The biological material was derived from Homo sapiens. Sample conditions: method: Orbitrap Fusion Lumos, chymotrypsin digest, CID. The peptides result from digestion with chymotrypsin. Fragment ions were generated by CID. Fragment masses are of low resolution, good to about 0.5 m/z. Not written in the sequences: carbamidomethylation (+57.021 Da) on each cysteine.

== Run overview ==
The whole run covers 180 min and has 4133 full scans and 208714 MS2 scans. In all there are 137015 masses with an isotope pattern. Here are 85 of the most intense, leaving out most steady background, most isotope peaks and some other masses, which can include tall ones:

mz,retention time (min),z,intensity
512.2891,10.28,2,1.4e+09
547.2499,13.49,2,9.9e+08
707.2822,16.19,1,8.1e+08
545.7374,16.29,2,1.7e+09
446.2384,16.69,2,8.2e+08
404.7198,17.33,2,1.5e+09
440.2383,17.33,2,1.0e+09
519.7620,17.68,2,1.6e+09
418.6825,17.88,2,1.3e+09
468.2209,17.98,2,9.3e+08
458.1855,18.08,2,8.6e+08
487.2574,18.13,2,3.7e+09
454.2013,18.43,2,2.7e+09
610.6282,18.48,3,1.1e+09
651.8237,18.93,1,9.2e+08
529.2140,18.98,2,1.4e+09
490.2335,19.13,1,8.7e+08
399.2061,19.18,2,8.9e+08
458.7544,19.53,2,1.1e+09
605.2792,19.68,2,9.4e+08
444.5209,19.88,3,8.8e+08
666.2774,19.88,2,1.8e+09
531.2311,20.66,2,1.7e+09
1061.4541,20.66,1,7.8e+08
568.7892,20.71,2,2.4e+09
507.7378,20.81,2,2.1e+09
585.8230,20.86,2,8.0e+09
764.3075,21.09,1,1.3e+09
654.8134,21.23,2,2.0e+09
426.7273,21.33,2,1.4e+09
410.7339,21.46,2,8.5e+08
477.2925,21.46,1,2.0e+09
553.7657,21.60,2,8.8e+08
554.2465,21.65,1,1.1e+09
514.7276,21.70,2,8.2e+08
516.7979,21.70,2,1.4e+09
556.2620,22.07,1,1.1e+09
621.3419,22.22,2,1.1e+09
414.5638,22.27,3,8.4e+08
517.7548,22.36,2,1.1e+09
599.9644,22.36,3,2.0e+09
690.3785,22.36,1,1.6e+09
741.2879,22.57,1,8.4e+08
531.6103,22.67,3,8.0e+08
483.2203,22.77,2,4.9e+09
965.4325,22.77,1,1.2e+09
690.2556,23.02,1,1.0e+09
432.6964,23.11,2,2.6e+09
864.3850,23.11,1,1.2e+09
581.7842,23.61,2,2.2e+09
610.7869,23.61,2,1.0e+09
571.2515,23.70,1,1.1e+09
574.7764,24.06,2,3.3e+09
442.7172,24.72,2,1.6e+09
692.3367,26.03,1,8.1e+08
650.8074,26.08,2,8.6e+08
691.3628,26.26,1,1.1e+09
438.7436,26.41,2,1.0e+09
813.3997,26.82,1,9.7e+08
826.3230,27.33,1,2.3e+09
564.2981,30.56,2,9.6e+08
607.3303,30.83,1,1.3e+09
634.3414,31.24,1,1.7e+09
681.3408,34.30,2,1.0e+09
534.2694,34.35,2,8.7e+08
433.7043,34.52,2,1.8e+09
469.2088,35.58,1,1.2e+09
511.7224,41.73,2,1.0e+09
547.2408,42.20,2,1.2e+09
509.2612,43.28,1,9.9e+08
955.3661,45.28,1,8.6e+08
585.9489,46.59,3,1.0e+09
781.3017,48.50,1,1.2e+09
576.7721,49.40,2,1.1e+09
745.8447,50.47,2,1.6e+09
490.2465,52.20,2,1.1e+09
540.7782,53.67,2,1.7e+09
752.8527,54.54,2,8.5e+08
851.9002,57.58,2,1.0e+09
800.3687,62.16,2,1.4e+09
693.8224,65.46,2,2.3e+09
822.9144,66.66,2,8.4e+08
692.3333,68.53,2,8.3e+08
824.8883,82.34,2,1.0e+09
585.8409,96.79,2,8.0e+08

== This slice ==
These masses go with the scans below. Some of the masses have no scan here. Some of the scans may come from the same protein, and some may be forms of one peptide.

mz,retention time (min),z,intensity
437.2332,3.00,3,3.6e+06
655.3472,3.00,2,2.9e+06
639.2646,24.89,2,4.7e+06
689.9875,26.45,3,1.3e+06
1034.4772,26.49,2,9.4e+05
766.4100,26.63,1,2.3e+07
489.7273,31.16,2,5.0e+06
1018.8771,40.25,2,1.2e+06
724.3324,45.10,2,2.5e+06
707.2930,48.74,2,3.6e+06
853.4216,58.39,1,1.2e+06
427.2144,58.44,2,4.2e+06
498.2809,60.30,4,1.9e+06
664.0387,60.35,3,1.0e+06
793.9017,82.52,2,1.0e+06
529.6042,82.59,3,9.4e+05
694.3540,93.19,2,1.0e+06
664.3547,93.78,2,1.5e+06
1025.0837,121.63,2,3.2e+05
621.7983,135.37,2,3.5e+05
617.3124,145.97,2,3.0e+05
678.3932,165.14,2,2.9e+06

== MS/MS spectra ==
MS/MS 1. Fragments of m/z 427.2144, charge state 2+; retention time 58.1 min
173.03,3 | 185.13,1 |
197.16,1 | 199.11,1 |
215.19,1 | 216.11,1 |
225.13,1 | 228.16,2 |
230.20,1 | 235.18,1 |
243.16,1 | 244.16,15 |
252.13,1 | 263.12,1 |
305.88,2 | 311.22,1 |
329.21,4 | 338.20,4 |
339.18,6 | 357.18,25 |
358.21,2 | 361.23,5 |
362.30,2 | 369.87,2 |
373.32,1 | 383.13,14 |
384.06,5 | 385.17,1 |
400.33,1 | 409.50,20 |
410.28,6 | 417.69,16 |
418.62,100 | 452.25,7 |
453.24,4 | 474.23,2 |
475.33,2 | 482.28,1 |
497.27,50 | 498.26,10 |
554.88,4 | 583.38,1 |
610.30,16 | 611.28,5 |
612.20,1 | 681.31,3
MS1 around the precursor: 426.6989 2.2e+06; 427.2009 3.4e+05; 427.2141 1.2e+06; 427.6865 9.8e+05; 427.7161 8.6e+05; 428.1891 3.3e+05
What each peak is: prec-H2O++ at 418.62, y4+ at 497.27, b4+ at 357.18, y5+ at 610.30, b3+ at 244.16, y3-NH3+ at 383.13, y4+ M+1 at 498.26, b4-H2O+ at 339.18, y5+ M+1 at 611.28, y3-NH3+ M+1 at 384.06, a4+ at 329.21, b2+ at 173.03, y6+ at 681.31, y5++ at 305.88, b4+ M+1 at 358.21
Top candidate: DGALPHPF, near certain

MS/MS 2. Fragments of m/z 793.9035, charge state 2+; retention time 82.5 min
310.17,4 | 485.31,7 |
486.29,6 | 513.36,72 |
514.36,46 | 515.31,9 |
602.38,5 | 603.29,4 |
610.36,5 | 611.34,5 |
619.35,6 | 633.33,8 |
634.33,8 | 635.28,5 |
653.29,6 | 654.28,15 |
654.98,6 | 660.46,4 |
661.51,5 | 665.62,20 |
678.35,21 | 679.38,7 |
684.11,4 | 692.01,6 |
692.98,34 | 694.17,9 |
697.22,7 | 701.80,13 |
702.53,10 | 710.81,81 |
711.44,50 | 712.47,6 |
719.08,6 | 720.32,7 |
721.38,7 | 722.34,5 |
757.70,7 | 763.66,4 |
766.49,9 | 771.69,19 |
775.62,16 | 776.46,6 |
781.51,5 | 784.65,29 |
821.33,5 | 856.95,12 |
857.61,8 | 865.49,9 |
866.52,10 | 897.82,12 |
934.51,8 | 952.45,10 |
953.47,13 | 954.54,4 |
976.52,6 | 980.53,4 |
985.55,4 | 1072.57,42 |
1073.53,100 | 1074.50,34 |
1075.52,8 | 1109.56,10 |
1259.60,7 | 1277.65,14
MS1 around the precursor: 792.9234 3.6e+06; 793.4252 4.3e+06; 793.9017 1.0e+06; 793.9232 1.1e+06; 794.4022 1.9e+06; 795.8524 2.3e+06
What each peak is: y11++ at 692.98, b11+ at 1277.65, y9+ at 1109.56, y6+ at 766.49, y7+ at 865.49, b8+ at 934.51, b11-H2O+ at 1259.60, y10++ at 619.35, y5+ at 653.29, b7+ at 821.33, y2+ at 310.17, y8+ at 980.53
Top candidate: SDFKEDVIETIKY, very likely

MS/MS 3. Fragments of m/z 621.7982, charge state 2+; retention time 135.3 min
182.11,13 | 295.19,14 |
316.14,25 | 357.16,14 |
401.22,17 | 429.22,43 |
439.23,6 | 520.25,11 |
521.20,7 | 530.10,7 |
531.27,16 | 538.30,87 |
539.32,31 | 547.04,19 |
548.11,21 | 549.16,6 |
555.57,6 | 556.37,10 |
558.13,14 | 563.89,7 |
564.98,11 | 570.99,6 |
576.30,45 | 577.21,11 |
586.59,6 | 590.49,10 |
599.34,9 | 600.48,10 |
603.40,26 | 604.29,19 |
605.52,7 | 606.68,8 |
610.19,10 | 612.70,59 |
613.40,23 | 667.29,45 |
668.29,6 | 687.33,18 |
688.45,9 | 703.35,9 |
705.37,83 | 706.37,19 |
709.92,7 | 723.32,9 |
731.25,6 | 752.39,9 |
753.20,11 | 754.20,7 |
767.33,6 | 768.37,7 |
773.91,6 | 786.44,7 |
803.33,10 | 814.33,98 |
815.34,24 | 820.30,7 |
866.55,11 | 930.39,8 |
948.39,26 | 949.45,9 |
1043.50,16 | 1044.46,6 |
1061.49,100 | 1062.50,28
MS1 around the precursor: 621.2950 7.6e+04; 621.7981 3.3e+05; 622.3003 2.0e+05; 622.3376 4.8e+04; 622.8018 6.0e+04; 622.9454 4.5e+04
What each peak is: b9+ at 1061.49, y6+ at 814.33, y4+ at 538.30, b6+ at 705.37, prec-H2O++ at 612.70, b5+ at 576.30, y5+ at 667.29, b4+ at 429.22, y4+ M+1 at 539.32, b9+ M+1 at 1062.50, b8+ at 948.39, b3+ at 316.14, y6+ M+1 at 815.34, b6+ M+1 at 706.37, b6-H2O+ at 687.33, a4+ at 401.22, b9-H2O+ at 1043.50, y2+ at 295.19, y1+ at 182.11, y4-H2O+ at 520.25, b5+ M+1 at 577.21, b8+ M+1 at 949.45, b6-H2O+ M+1 at 688.45, b8-H2O+ at 930.39, b7+ at 820.30, y5+ M+1 at 668.29
Top candidate: SLDIFEDQLY, near certain

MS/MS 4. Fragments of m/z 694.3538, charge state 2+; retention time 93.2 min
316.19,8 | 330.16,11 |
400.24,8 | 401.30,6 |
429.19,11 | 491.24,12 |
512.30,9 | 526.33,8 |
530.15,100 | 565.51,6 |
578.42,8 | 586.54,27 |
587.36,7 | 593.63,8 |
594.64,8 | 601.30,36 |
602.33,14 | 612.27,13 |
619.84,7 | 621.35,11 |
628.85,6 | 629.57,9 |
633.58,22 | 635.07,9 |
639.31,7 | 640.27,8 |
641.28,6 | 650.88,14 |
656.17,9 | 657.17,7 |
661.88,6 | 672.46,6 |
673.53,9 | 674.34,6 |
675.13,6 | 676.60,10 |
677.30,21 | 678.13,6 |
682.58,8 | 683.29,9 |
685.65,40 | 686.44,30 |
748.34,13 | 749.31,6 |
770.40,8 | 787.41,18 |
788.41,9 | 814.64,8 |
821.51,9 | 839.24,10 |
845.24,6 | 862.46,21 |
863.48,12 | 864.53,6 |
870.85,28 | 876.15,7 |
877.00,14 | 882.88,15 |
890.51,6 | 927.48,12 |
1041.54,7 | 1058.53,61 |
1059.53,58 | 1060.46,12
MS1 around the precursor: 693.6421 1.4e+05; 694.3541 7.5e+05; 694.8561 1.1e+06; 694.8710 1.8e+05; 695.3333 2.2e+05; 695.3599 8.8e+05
What each peak is: y9++ at 530.15, y9+ at 1058.53, prec-H2O++ at 685.65, y5+ at 601.30, y10++ at 586.54, y7+ at 862.46, b7+ at 787.41, y5+ M+1 at 602.33, y6+ at 748.34, y7+ M+1 at 863.48, b3+ at 330.16, b7+ M+1 at 788.41, b6+ at 640.27, b7-NH3+ at 770.40, b5+ at 526.33, y9-NH3+ at 1041.54, y6+ M+1 at 749.31
Top candidate: TDIPVNFPKNGW, very likely

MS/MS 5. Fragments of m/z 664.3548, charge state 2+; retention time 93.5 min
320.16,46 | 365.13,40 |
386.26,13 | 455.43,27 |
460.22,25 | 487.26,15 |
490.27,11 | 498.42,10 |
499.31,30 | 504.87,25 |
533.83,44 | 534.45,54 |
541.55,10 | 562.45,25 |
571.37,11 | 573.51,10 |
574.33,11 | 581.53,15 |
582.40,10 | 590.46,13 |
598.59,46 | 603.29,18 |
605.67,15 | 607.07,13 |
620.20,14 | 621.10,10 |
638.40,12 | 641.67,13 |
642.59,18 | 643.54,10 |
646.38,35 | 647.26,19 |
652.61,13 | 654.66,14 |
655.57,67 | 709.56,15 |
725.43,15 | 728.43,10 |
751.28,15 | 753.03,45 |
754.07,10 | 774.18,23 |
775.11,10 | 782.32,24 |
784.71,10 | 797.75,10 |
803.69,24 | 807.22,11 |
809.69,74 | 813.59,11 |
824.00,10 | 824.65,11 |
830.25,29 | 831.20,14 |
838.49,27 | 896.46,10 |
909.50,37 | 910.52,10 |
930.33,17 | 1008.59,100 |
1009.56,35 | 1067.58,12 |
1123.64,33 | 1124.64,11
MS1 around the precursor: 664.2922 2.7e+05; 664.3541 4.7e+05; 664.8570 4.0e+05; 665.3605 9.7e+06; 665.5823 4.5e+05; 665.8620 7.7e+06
What each peak is: b10+ at 1008.59, prec-H2O++ at 655.57, y2+ at 320.16, b9+ at 909.50, b10+ M+1 at 1009.56, b11+ at 1123.64, b8+ at 838.49, y5+ at 603.29, b7+ at 725.43, b6+ at 638.40, b11+ M+1 at 1124.64, y4+ at 490.27, b9+ M+1 at 910.52
Top candidate: RLPAAESLAVDW, near certain

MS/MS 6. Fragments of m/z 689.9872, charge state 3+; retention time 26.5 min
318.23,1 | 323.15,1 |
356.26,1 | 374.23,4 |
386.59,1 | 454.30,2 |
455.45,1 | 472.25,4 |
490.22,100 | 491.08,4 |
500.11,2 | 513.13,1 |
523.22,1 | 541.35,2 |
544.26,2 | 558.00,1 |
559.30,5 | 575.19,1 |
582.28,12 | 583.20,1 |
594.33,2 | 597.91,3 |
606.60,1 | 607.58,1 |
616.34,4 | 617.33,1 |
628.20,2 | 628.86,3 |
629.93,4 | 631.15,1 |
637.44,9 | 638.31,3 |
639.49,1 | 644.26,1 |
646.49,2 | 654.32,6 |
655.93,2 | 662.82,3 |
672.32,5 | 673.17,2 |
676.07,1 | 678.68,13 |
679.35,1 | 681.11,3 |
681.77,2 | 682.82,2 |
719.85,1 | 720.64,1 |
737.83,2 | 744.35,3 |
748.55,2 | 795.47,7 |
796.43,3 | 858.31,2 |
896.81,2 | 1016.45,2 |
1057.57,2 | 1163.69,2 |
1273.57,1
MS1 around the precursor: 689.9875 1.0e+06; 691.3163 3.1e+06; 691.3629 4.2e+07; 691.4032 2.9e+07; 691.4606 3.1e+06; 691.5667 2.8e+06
What each peak is: y12++ at 637.44, b7+ at 795.47, b7+ M+1 at 796.43, b12++ at 662.82, y7+ at 744.35, b18+++ at 646.49, b5+ at 594.33, y10+ at 1016.45
Top candidate: RQPIVSNPCGTNNGGCSHL, near certain

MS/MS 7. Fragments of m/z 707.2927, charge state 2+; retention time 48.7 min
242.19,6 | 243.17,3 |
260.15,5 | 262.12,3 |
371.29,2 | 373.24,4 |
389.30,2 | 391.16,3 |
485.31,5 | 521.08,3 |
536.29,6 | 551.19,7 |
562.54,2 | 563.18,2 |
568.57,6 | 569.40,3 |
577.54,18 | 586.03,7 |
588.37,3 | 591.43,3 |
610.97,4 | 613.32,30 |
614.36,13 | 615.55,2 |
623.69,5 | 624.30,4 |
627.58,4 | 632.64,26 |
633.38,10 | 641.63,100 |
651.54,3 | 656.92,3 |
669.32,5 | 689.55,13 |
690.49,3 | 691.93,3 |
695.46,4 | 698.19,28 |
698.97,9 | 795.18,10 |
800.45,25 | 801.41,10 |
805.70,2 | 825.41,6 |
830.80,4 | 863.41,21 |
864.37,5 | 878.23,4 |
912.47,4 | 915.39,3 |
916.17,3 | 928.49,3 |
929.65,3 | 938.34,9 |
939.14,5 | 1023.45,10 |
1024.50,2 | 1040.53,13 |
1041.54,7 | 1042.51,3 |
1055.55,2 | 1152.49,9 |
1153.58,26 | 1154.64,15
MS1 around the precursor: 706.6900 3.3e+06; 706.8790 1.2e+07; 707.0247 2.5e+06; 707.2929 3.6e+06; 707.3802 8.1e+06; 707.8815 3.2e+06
What each peak is: b10++ at 641.63, prec-H2O++ at 698.19, y7+ at 863.41, y8+ at 1023.45, y9+ at 1152.49, b4+ at 551.19, y4+ at 536.29, y7+ M+1 at 864.37, b3-H2O+ at 373.24, b7+ at 878.23, b3+ at 391.16, b2+ at 262.12, y8+ M+1 at 1024.50, y3+ at 389.30, y3-H2O+ at 371.29
Top candidate: TCECPDDFRTL, near certain

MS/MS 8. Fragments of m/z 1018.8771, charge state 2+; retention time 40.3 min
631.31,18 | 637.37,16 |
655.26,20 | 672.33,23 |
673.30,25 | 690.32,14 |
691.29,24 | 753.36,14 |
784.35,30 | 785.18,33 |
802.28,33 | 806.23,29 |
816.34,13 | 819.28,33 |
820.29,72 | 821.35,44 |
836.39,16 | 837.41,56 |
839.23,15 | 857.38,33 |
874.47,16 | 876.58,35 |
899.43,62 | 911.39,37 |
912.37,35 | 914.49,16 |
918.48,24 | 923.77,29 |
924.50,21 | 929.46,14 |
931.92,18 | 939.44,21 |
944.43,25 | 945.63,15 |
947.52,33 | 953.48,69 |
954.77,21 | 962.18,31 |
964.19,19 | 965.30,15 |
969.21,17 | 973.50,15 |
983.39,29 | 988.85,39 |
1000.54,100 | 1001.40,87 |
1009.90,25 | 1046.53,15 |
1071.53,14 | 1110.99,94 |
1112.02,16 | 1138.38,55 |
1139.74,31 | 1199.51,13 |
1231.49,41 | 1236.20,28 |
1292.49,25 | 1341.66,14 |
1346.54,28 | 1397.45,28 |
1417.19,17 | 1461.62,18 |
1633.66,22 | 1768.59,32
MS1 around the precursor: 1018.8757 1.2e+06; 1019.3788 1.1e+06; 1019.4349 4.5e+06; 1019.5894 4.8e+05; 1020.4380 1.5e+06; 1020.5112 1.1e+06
What each peak is: b17++ at 953.48, y8+ at 899.43, b10+ at 1138.38, y11+ at 1231.49, b16+ at 1768.59, b7+ at 806.23, y12+ at 1346.54, b13+ at 1397.45, b6-H2O+ at 673.30, prec-H2O++ at 1009.90, b6+ at 691.29, y15+ at 1633.66, y17++ at 954.77, y13+ at 1461.62, y10+ at 1071.53
Top candidate: KCDGDDDCGDGSDEELHL, near certain

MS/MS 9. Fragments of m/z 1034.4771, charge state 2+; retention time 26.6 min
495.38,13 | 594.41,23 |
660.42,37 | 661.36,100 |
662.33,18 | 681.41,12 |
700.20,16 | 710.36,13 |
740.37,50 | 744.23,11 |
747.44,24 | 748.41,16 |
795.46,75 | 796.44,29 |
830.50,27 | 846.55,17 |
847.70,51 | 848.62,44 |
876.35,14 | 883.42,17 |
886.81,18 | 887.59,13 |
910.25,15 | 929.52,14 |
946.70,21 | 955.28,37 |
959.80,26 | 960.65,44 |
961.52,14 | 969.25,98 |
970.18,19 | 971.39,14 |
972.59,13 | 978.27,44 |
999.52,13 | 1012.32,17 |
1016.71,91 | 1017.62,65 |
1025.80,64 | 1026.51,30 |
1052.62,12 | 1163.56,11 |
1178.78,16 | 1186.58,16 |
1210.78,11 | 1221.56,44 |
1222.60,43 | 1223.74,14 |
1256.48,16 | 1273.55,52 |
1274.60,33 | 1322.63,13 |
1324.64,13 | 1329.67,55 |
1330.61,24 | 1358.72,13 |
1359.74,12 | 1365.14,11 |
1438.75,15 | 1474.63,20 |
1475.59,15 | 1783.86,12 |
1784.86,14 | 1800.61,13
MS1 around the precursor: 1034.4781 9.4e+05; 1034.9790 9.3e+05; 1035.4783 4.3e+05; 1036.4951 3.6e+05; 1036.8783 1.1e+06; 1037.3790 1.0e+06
The same neutral mass as scan 6, in a different charge state and at about the same time. Shared peaks include scan 6's b5+, b7+ and y7+.
What each peak is: b18++ at 969.25, b7+ at 795.46, prec-H2O++ at 1025.80, y12+ at 1273.55, y12+ M+1 at 1274.60, b7+ M+1 at 796.44, b5+ at 594.41, y14+ at 1474.63, y12-NH3+ at 1256.48, b13+ at 1438.75, y14+ M+1 at 1475.59, y17+ M+1 at 1784.86, b4+ at 495.38, b12+ at 1324.64, y17+ at 1783.86, b6+ at 681.41, b9+ at 1052.62, b11+ at 1210.78, y7+ at 744.23
Top candidate: RQPIVSNPCGTNNGGCSHL, near certain

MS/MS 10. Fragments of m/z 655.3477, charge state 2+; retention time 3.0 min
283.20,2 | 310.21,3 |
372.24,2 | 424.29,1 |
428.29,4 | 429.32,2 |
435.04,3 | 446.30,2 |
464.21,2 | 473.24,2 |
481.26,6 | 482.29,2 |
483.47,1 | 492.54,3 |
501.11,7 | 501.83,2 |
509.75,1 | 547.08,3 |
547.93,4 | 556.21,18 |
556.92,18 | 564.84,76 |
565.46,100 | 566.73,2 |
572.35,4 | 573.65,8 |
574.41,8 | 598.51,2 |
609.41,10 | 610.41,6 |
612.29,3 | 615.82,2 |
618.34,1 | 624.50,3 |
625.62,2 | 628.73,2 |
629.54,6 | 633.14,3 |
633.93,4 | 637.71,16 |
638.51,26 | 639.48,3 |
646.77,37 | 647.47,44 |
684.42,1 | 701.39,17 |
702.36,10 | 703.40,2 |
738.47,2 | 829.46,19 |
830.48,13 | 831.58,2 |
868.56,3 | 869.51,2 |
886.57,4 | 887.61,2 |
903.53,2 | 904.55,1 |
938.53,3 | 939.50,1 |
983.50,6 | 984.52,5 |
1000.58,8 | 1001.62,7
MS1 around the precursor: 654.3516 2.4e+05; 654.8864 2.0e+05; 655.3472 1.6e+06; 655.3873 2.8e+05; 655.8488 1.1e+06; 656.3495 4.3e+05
What each peak is: b10++ at 564.84, prec-H2O++ at 646.77, b7+ at 829.46, b6+ at 701.39, b7+ M+1 at 830.48, y5+ at 609.41, b6+ M+1 at 702.36, b9+ at 1000.58, y4+ at 481.26, b9-NH3+ at 983.50, y9++ at 547.93, b8+ at 886.57, b5+ at 572.35, y2+ at 310.21, b8-H2O+ at 868.56, y8+ at 938.53, b8+ M+1 at 887.61, y4+ M+1 at 482.29, y10++ at 598.51, y3+ at 424.29, y8+ M+1 at 939.50
Top candidate: NTRTVEKGNKY, near certain

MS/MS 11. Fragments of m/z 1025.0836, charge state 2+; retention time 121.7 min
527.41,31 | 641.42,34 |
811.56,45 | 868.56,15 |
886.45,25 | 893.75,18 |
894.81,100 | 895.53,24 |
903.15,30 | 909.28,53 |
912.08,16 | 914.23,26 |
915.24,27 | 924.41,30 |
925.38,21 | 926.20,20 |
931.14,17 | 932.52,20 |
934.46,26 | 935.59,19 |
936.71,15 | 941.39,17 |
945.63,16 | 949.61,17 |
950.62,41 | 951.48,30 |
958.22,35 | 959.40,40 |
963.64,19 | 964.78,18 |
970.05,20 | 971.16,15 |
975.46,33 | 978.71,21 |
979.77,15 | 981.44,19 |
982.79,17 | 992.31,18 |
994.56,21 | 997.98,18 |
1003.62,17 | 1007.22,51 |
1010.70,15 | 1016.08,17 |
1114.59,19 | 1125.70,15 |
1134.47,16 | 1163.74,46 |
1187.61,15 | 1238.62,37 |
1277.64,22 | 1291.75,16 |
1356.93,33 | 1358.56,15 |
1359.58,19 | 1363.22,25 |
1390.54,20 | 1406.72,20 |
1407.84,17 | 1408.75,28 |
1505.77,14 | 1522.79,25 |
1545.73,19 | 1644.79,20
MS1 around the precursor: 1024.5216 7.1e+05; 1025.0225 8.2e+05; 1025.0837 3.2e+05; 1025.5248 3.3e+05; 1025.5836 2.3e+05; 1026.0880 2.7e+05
What each peak is: y12+ at 1163.74, y8+ at 811.56, b12+ at 1238.62, y6+ at 641.42, y5+ at 527.41, b14+ at 1408.75, b8+ at 886.45, b15+ at 1522.79, y14+ at 1406.72, b18++ at 931.14, y14+ M+1 at 1407.84, prec-H2O++ at 1016.08, y13+ at 1291.75, y18++ at 912.08, y17++ or b8-H2O+ at 868.56, b11+ at 1125.70, b15-NH3+ at 1505.77
Top candidate: LISTDLDQPAAIAVNPKLGL, near certain

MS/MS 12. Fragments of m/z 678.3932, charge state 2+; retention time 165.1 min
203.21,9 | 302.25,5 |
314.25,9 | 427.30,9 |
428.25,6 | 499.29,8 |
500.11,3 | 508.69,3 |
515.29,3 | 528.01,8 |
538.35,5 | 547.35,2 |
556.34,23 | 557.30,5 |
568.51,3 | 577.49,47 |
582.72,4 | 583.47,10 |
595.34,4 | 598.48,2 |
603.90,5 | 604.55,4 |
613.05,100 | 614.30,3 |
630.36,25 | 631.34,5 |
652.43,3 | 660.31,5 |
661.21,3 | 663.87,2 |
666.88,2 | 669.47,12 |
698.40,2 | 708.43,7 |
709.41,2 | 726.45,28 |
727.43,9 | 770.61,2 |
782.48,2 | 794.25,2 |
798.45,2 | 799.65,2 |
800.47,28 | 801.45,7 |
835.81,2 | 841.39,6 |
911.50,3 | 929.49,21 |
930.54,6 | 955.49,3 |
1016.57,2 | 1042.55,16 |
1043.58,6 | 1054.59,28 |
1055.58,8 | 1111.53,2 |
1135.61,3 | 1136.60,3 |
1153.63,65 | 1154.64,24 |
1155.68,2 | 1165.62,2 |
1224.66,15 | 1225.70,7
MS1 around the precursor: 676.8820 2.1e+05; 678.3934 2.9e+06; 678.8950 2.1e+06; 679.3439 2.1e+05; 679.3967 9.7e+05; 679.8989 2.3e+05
What each peak is: b11+ at 1153.63, y8+ at 800.47, b10+ at 1054.59, b7+ at 726.45, y6+ at 630.36, b11+ M+1 at 1154.64, b5+ at 556.34, y9+ at 929.49, y10+ at 1042.55, b12+ at 1224.66, prec-H2O++ at 669.47, b3+ at 314.25, y2+ at 203.21, b7+ M+1 at 727.43, b4+ at 427.30, b10+ M+1 at 1055.58, b12+ M+1 at 1225.70, y8+ M+1 at 801.45, b7-H2O+ at 708.43, y9+ M+1 at 930.54, y10+ M+1 at 1043.58, b8+ at 841.39, b5+ M+1 at 557.30, y3+ at 302.25, b5-H2O+ at 538.35, y6+ M+1 at 631.34, b6-H2O+ at 595.34, b11-NH3+ at 1136.60, y5+ at 515.29, b9+ at 955.49, b11-H2O+ at 1135.61, y9-H2O+ at 911.50, b7-H2O+ M+1 at 709.41, y8-H2O+ at 782.48
Top candidate: SLILEGLDNVVAL, near certain

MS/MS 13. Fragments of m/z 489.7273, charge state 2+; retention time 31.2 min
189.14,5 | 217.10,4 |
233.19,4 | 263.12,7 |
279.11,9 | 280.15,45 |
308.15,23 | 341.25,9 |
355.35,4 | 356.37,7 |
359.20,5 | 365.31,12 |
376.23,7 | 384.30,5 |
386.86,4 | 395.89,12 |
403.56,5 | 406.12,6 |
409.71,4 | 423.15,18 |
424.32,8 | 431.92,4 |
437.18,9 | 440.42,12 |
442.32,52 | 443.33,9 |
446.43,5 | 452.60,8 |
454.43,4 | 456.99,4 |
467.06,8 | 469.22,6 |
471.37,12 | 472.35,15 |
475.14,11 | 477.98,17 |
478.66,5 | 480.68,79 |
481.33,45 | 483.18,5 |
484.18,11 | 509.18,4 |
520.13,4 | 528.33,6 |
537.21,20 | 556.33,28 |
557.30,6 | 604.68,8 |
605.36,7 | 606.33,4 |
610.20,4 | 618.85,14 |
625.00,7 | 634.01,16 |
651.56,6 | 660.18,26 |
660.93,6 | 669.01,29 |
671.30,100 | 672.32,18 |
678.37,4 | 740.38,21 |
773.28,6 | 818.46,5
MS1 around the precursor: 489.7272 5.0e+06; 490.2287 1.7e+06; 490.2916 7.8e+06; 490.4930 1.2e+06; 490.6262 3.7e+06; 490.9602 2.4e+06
What each peak is: y6+ at 671.30, prec-H2O++ at 480.68, y4+ at 442.32, a2+ at 280.15, y5+ at 556.33, b2+ at 308.15, b4+ at 537.21, b3+ at 423.15, y6+ M+1 at 672.32, b6++ at 395.89, y4+ M+1 at 443.33, y5+ M+1 at 557.30, b6-NH3+ at 773.28, y7+ at 818.46, y2+ at 189.14, b4-NH3+ at 520.13, a4+ at 509.18, y7++ at 409.71
Top candidate: CFDNPRGL, near certain

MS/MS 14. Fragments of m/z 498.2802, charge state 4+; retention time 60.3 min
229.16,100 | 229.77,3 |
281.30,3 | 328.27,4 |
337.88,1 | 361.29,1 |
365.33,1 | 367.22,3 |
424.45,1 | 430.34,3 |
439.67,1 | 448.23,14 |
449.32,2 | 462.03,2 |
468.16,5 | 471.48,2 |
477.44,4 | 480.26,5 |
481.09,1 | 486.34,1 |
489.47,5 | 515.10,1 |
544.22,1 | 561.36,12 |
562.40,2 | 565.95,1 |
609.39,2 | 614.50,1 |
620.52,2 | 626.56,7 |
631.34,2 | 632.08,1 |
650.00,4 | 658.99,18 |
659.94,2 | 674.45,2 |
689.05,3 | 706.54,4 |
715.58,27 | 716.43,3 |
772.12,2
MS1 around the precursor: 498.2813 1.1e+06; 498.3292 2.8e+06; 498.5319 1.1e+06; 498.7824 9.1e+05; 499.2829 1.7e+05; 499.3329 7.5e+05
What each peak is: b14++ at 715.58, b13++ at 658.99, y4+ at 448.23, y5+ at 561.36, b13-H2O++ at 650.00, b14-H2O++ at 706.54, y5++ at 281.30, y13++ at 689.05, y4-H2O+ at 430.34, y4+ M+1 at 449.32, y5+ M+1 at 562.40
Top candidate: IGRVGMDGTN[Deamidated]KSVIISTKL, very likely

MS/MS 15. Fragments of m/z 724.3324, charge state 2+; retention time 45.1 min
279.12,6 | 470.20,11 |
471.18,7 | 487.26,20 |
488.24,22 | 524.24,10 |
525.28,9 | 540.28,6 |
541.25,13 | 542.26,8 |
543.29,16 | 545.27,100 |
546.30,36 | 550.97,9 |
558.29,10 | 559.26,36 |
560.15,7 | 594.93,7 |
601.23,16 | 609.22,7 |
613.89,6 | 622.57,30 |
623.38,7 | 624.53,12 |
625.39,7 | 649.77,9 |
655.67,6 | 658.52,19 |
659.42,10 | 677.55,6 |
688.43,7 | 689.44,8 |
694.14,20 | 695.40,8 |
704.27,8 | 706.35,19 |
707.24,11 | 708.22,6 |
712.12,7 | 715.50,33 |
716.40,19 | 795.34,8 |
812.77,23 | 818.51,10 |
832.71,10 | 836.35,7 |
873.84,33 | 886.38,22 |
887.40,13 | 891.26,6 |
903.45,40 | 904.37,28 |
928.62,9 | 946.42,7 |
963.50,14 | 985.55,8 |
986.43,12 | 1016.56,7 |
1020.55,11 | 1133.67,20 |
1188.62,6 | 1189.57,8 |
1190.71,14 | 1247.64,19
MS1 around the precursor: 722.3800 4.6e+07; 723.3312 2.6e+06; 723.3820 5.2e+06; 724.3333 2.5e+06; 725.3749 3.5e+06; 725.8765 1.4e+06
What each peak is: y4+ at 545.27, b7+ at 903.45, y4+ M+1 at 546.30, prec-H2O++ at 715.50, b10++ at 622.57, b7+ M+1 at 904.37, b7-NH3+ at 886.38, y5+ at 658.52, b7-NH3+ M+1 at 887.40, y6+ at 818.51, y5+ M+1 at 659.42, y7+ at 946.42, y9++ at 594.93, y9+ at 1188.62
Top candidate: CVNQQCIPSRW, near certain

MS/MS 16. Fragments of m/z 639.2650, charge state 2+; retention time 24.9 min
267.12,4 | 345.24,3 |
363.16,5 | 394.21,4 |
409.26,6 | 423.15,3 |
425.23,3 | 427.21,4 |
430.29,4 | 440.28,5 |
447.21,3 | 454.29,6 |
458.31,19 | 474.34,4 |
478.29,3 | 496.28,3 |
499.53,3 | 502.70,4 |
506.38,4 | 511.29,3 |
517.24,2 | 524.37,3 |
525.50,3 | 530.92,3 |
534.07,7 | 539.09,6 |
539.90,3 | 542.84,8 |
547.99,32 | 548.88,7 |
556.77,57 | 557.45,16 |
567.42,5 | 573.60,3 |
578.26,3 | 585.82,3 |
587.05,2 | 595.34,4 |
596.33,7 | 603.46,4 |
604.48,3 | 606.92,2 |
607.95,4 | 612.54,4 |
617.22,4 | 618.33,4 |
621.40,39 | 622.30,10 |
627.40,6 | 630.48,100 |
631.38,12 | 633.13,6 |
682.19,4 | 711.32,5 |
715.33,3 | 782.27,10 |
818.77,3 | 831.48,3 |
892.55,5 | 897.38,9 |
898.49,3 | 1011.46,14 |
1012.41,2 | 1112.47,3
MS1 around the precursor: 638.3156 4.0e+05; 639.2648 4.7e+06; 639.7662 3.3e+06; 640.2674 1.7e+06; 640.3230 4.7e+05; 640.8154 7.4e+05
What each peak is: prec-H2O++ at 630.48, b10++ at 556.77, b10-H2O++ at 547.99, b9+ at 1011.46, b7+ at 782.27, b8+ at 897.38, b5+ at 596.33, y3-H2O+ at 363.16, b6+ at 711.32, y2+ at 267.12, y4-H2O+ at 478.29, b5-H2O+ at 578.26, b10+ at 1112.47, y4+ at 496.28, b8+ M+1 at 898.49, b9+ M+1 at 1012.41
Top candidate: AQHCVDAN[Deamidated]NTF, very likely

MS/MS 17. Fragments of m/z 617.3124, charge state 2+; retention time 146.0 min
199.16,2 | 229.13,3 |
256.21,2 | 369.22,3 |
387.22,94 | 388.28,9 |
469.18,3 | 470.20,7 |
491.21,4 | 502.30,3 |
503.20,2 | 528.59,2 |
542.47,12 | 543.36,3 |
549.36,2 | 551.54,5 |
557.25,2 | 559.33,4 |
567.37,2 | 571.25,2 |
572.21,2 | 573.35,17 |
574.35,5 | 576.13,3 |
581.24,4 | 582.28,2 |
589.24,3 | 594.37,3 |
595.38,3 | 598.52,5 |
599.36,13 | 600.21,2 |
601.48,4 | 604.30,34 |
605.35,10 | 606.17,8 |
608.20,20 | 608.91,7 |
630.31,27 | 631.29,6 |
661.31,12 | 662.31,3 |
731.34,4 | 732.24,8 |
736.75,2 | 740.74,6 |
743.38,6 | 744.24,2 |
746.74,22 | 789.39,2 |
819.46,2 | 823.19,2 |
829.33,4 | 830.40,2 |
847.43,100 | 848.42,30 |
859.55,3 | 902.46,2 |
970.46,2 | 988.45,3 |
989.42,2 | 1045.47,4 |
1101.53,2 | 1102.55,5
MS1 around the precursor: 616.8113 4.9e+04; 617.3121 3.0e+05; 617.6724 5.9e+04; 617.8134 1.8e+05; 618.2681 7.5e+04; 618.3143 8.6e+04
What each peak is: b7+ at 847.43, y4+ at 387.22, b5+ at 604.30, b7+ M+1 at 848.42, y6+ at 630.31, prec-H2O++ at 608.20, y5+ at 573.35, b6+ at 661.31, b5+ M+1 at 605.35, y4+ M+1 at 388.28, y6+ M+1 at 631.29, y7+ at 743.38, b10+ at 1102.55, y5+ M+1 at 574.35, b7-H2O+ at 829.33, b4+ at 491.21, b9+ at 1045.47, b6+ M+1 at 662.31, y4-H2O+ at 369.22, b2-H2O+ at 229.13, b7-H2O+ M+1 at 830.40, y7+ M+1 at 744.24
Top candidate: VFEDLGWPTGL, near certain

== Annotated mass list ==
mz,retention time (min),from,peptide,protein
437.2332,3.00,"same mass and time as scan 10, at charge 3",NTRTVEKGNKY,LRP2
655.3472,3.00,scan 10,NTRTVEKGNKY,LRP2
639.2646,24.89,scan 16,AQHCVDAN[Deamidated]NTF,LRP2
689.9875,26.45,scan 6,RQPIVSNPCGTNNGGCSHL,LRP2
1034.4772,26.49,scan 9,RQPIVSNPCGTNNGGCSHL,LRP2
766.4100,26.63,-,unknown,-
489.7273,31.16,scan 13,CFDNPRGL,LRP2
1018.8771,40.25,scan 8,KCDGDDDCGDGSDEELHL,LRP2
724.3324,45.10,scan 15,CVNQQCIPSRW,LRP2
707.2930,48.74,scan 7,TCECPDDFRTL,LRP2
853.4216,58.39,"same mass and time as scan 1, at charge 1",DGALPHPF,LRP2
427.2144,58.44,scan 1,DGALPHPF,LRP2
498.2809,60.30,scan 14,IGRVGMDGTN[Deamidated]KSVIISTKL,LRP2
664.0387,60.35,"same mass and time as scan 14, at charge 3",IGRVGMDGTN[Deamidated]KSVIISTKL,LRP2
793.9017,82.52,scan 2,SDFKEDVIETIKY,LRP2
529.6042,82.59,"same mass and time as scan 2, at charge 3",SDFKEDVIETIKY,LRP2
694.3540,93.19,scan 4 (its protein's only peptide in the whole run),TDIPVNFPKNGW,GALC (rests on one peptide)
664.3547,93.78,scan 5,RLPAAESLAVDW,LRP2
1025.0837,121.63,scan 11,LISTDLDQPAAIAVNPKLGL,LRP2
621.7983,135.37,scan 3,SLDIFEDQLY,LRP2
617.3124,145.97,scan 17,VFEDLGWPTGL,LRP2
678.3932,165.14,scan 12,SLILEGLDNVVAL,LRP2

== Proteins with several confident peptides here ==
- Scans 1, 2, 3, 5, 6, 7, 8, 9, 10, 11, 12, 13, 14, 15, 16 and 17: 15 peptides of Low-density lipoprotein receptor-related protein 2 (LRP2, P98164). These scans cover residues 3220-3232, 3268-3279, 3308-3326, 3346-3364, 3404-3411, 3426-3436, 3461-3479, 3490-3500, 3766-3776, 3860-3877, 4179-4198, 4224-4234, 4247-4259 and 4276-4285 of its 4655 residues.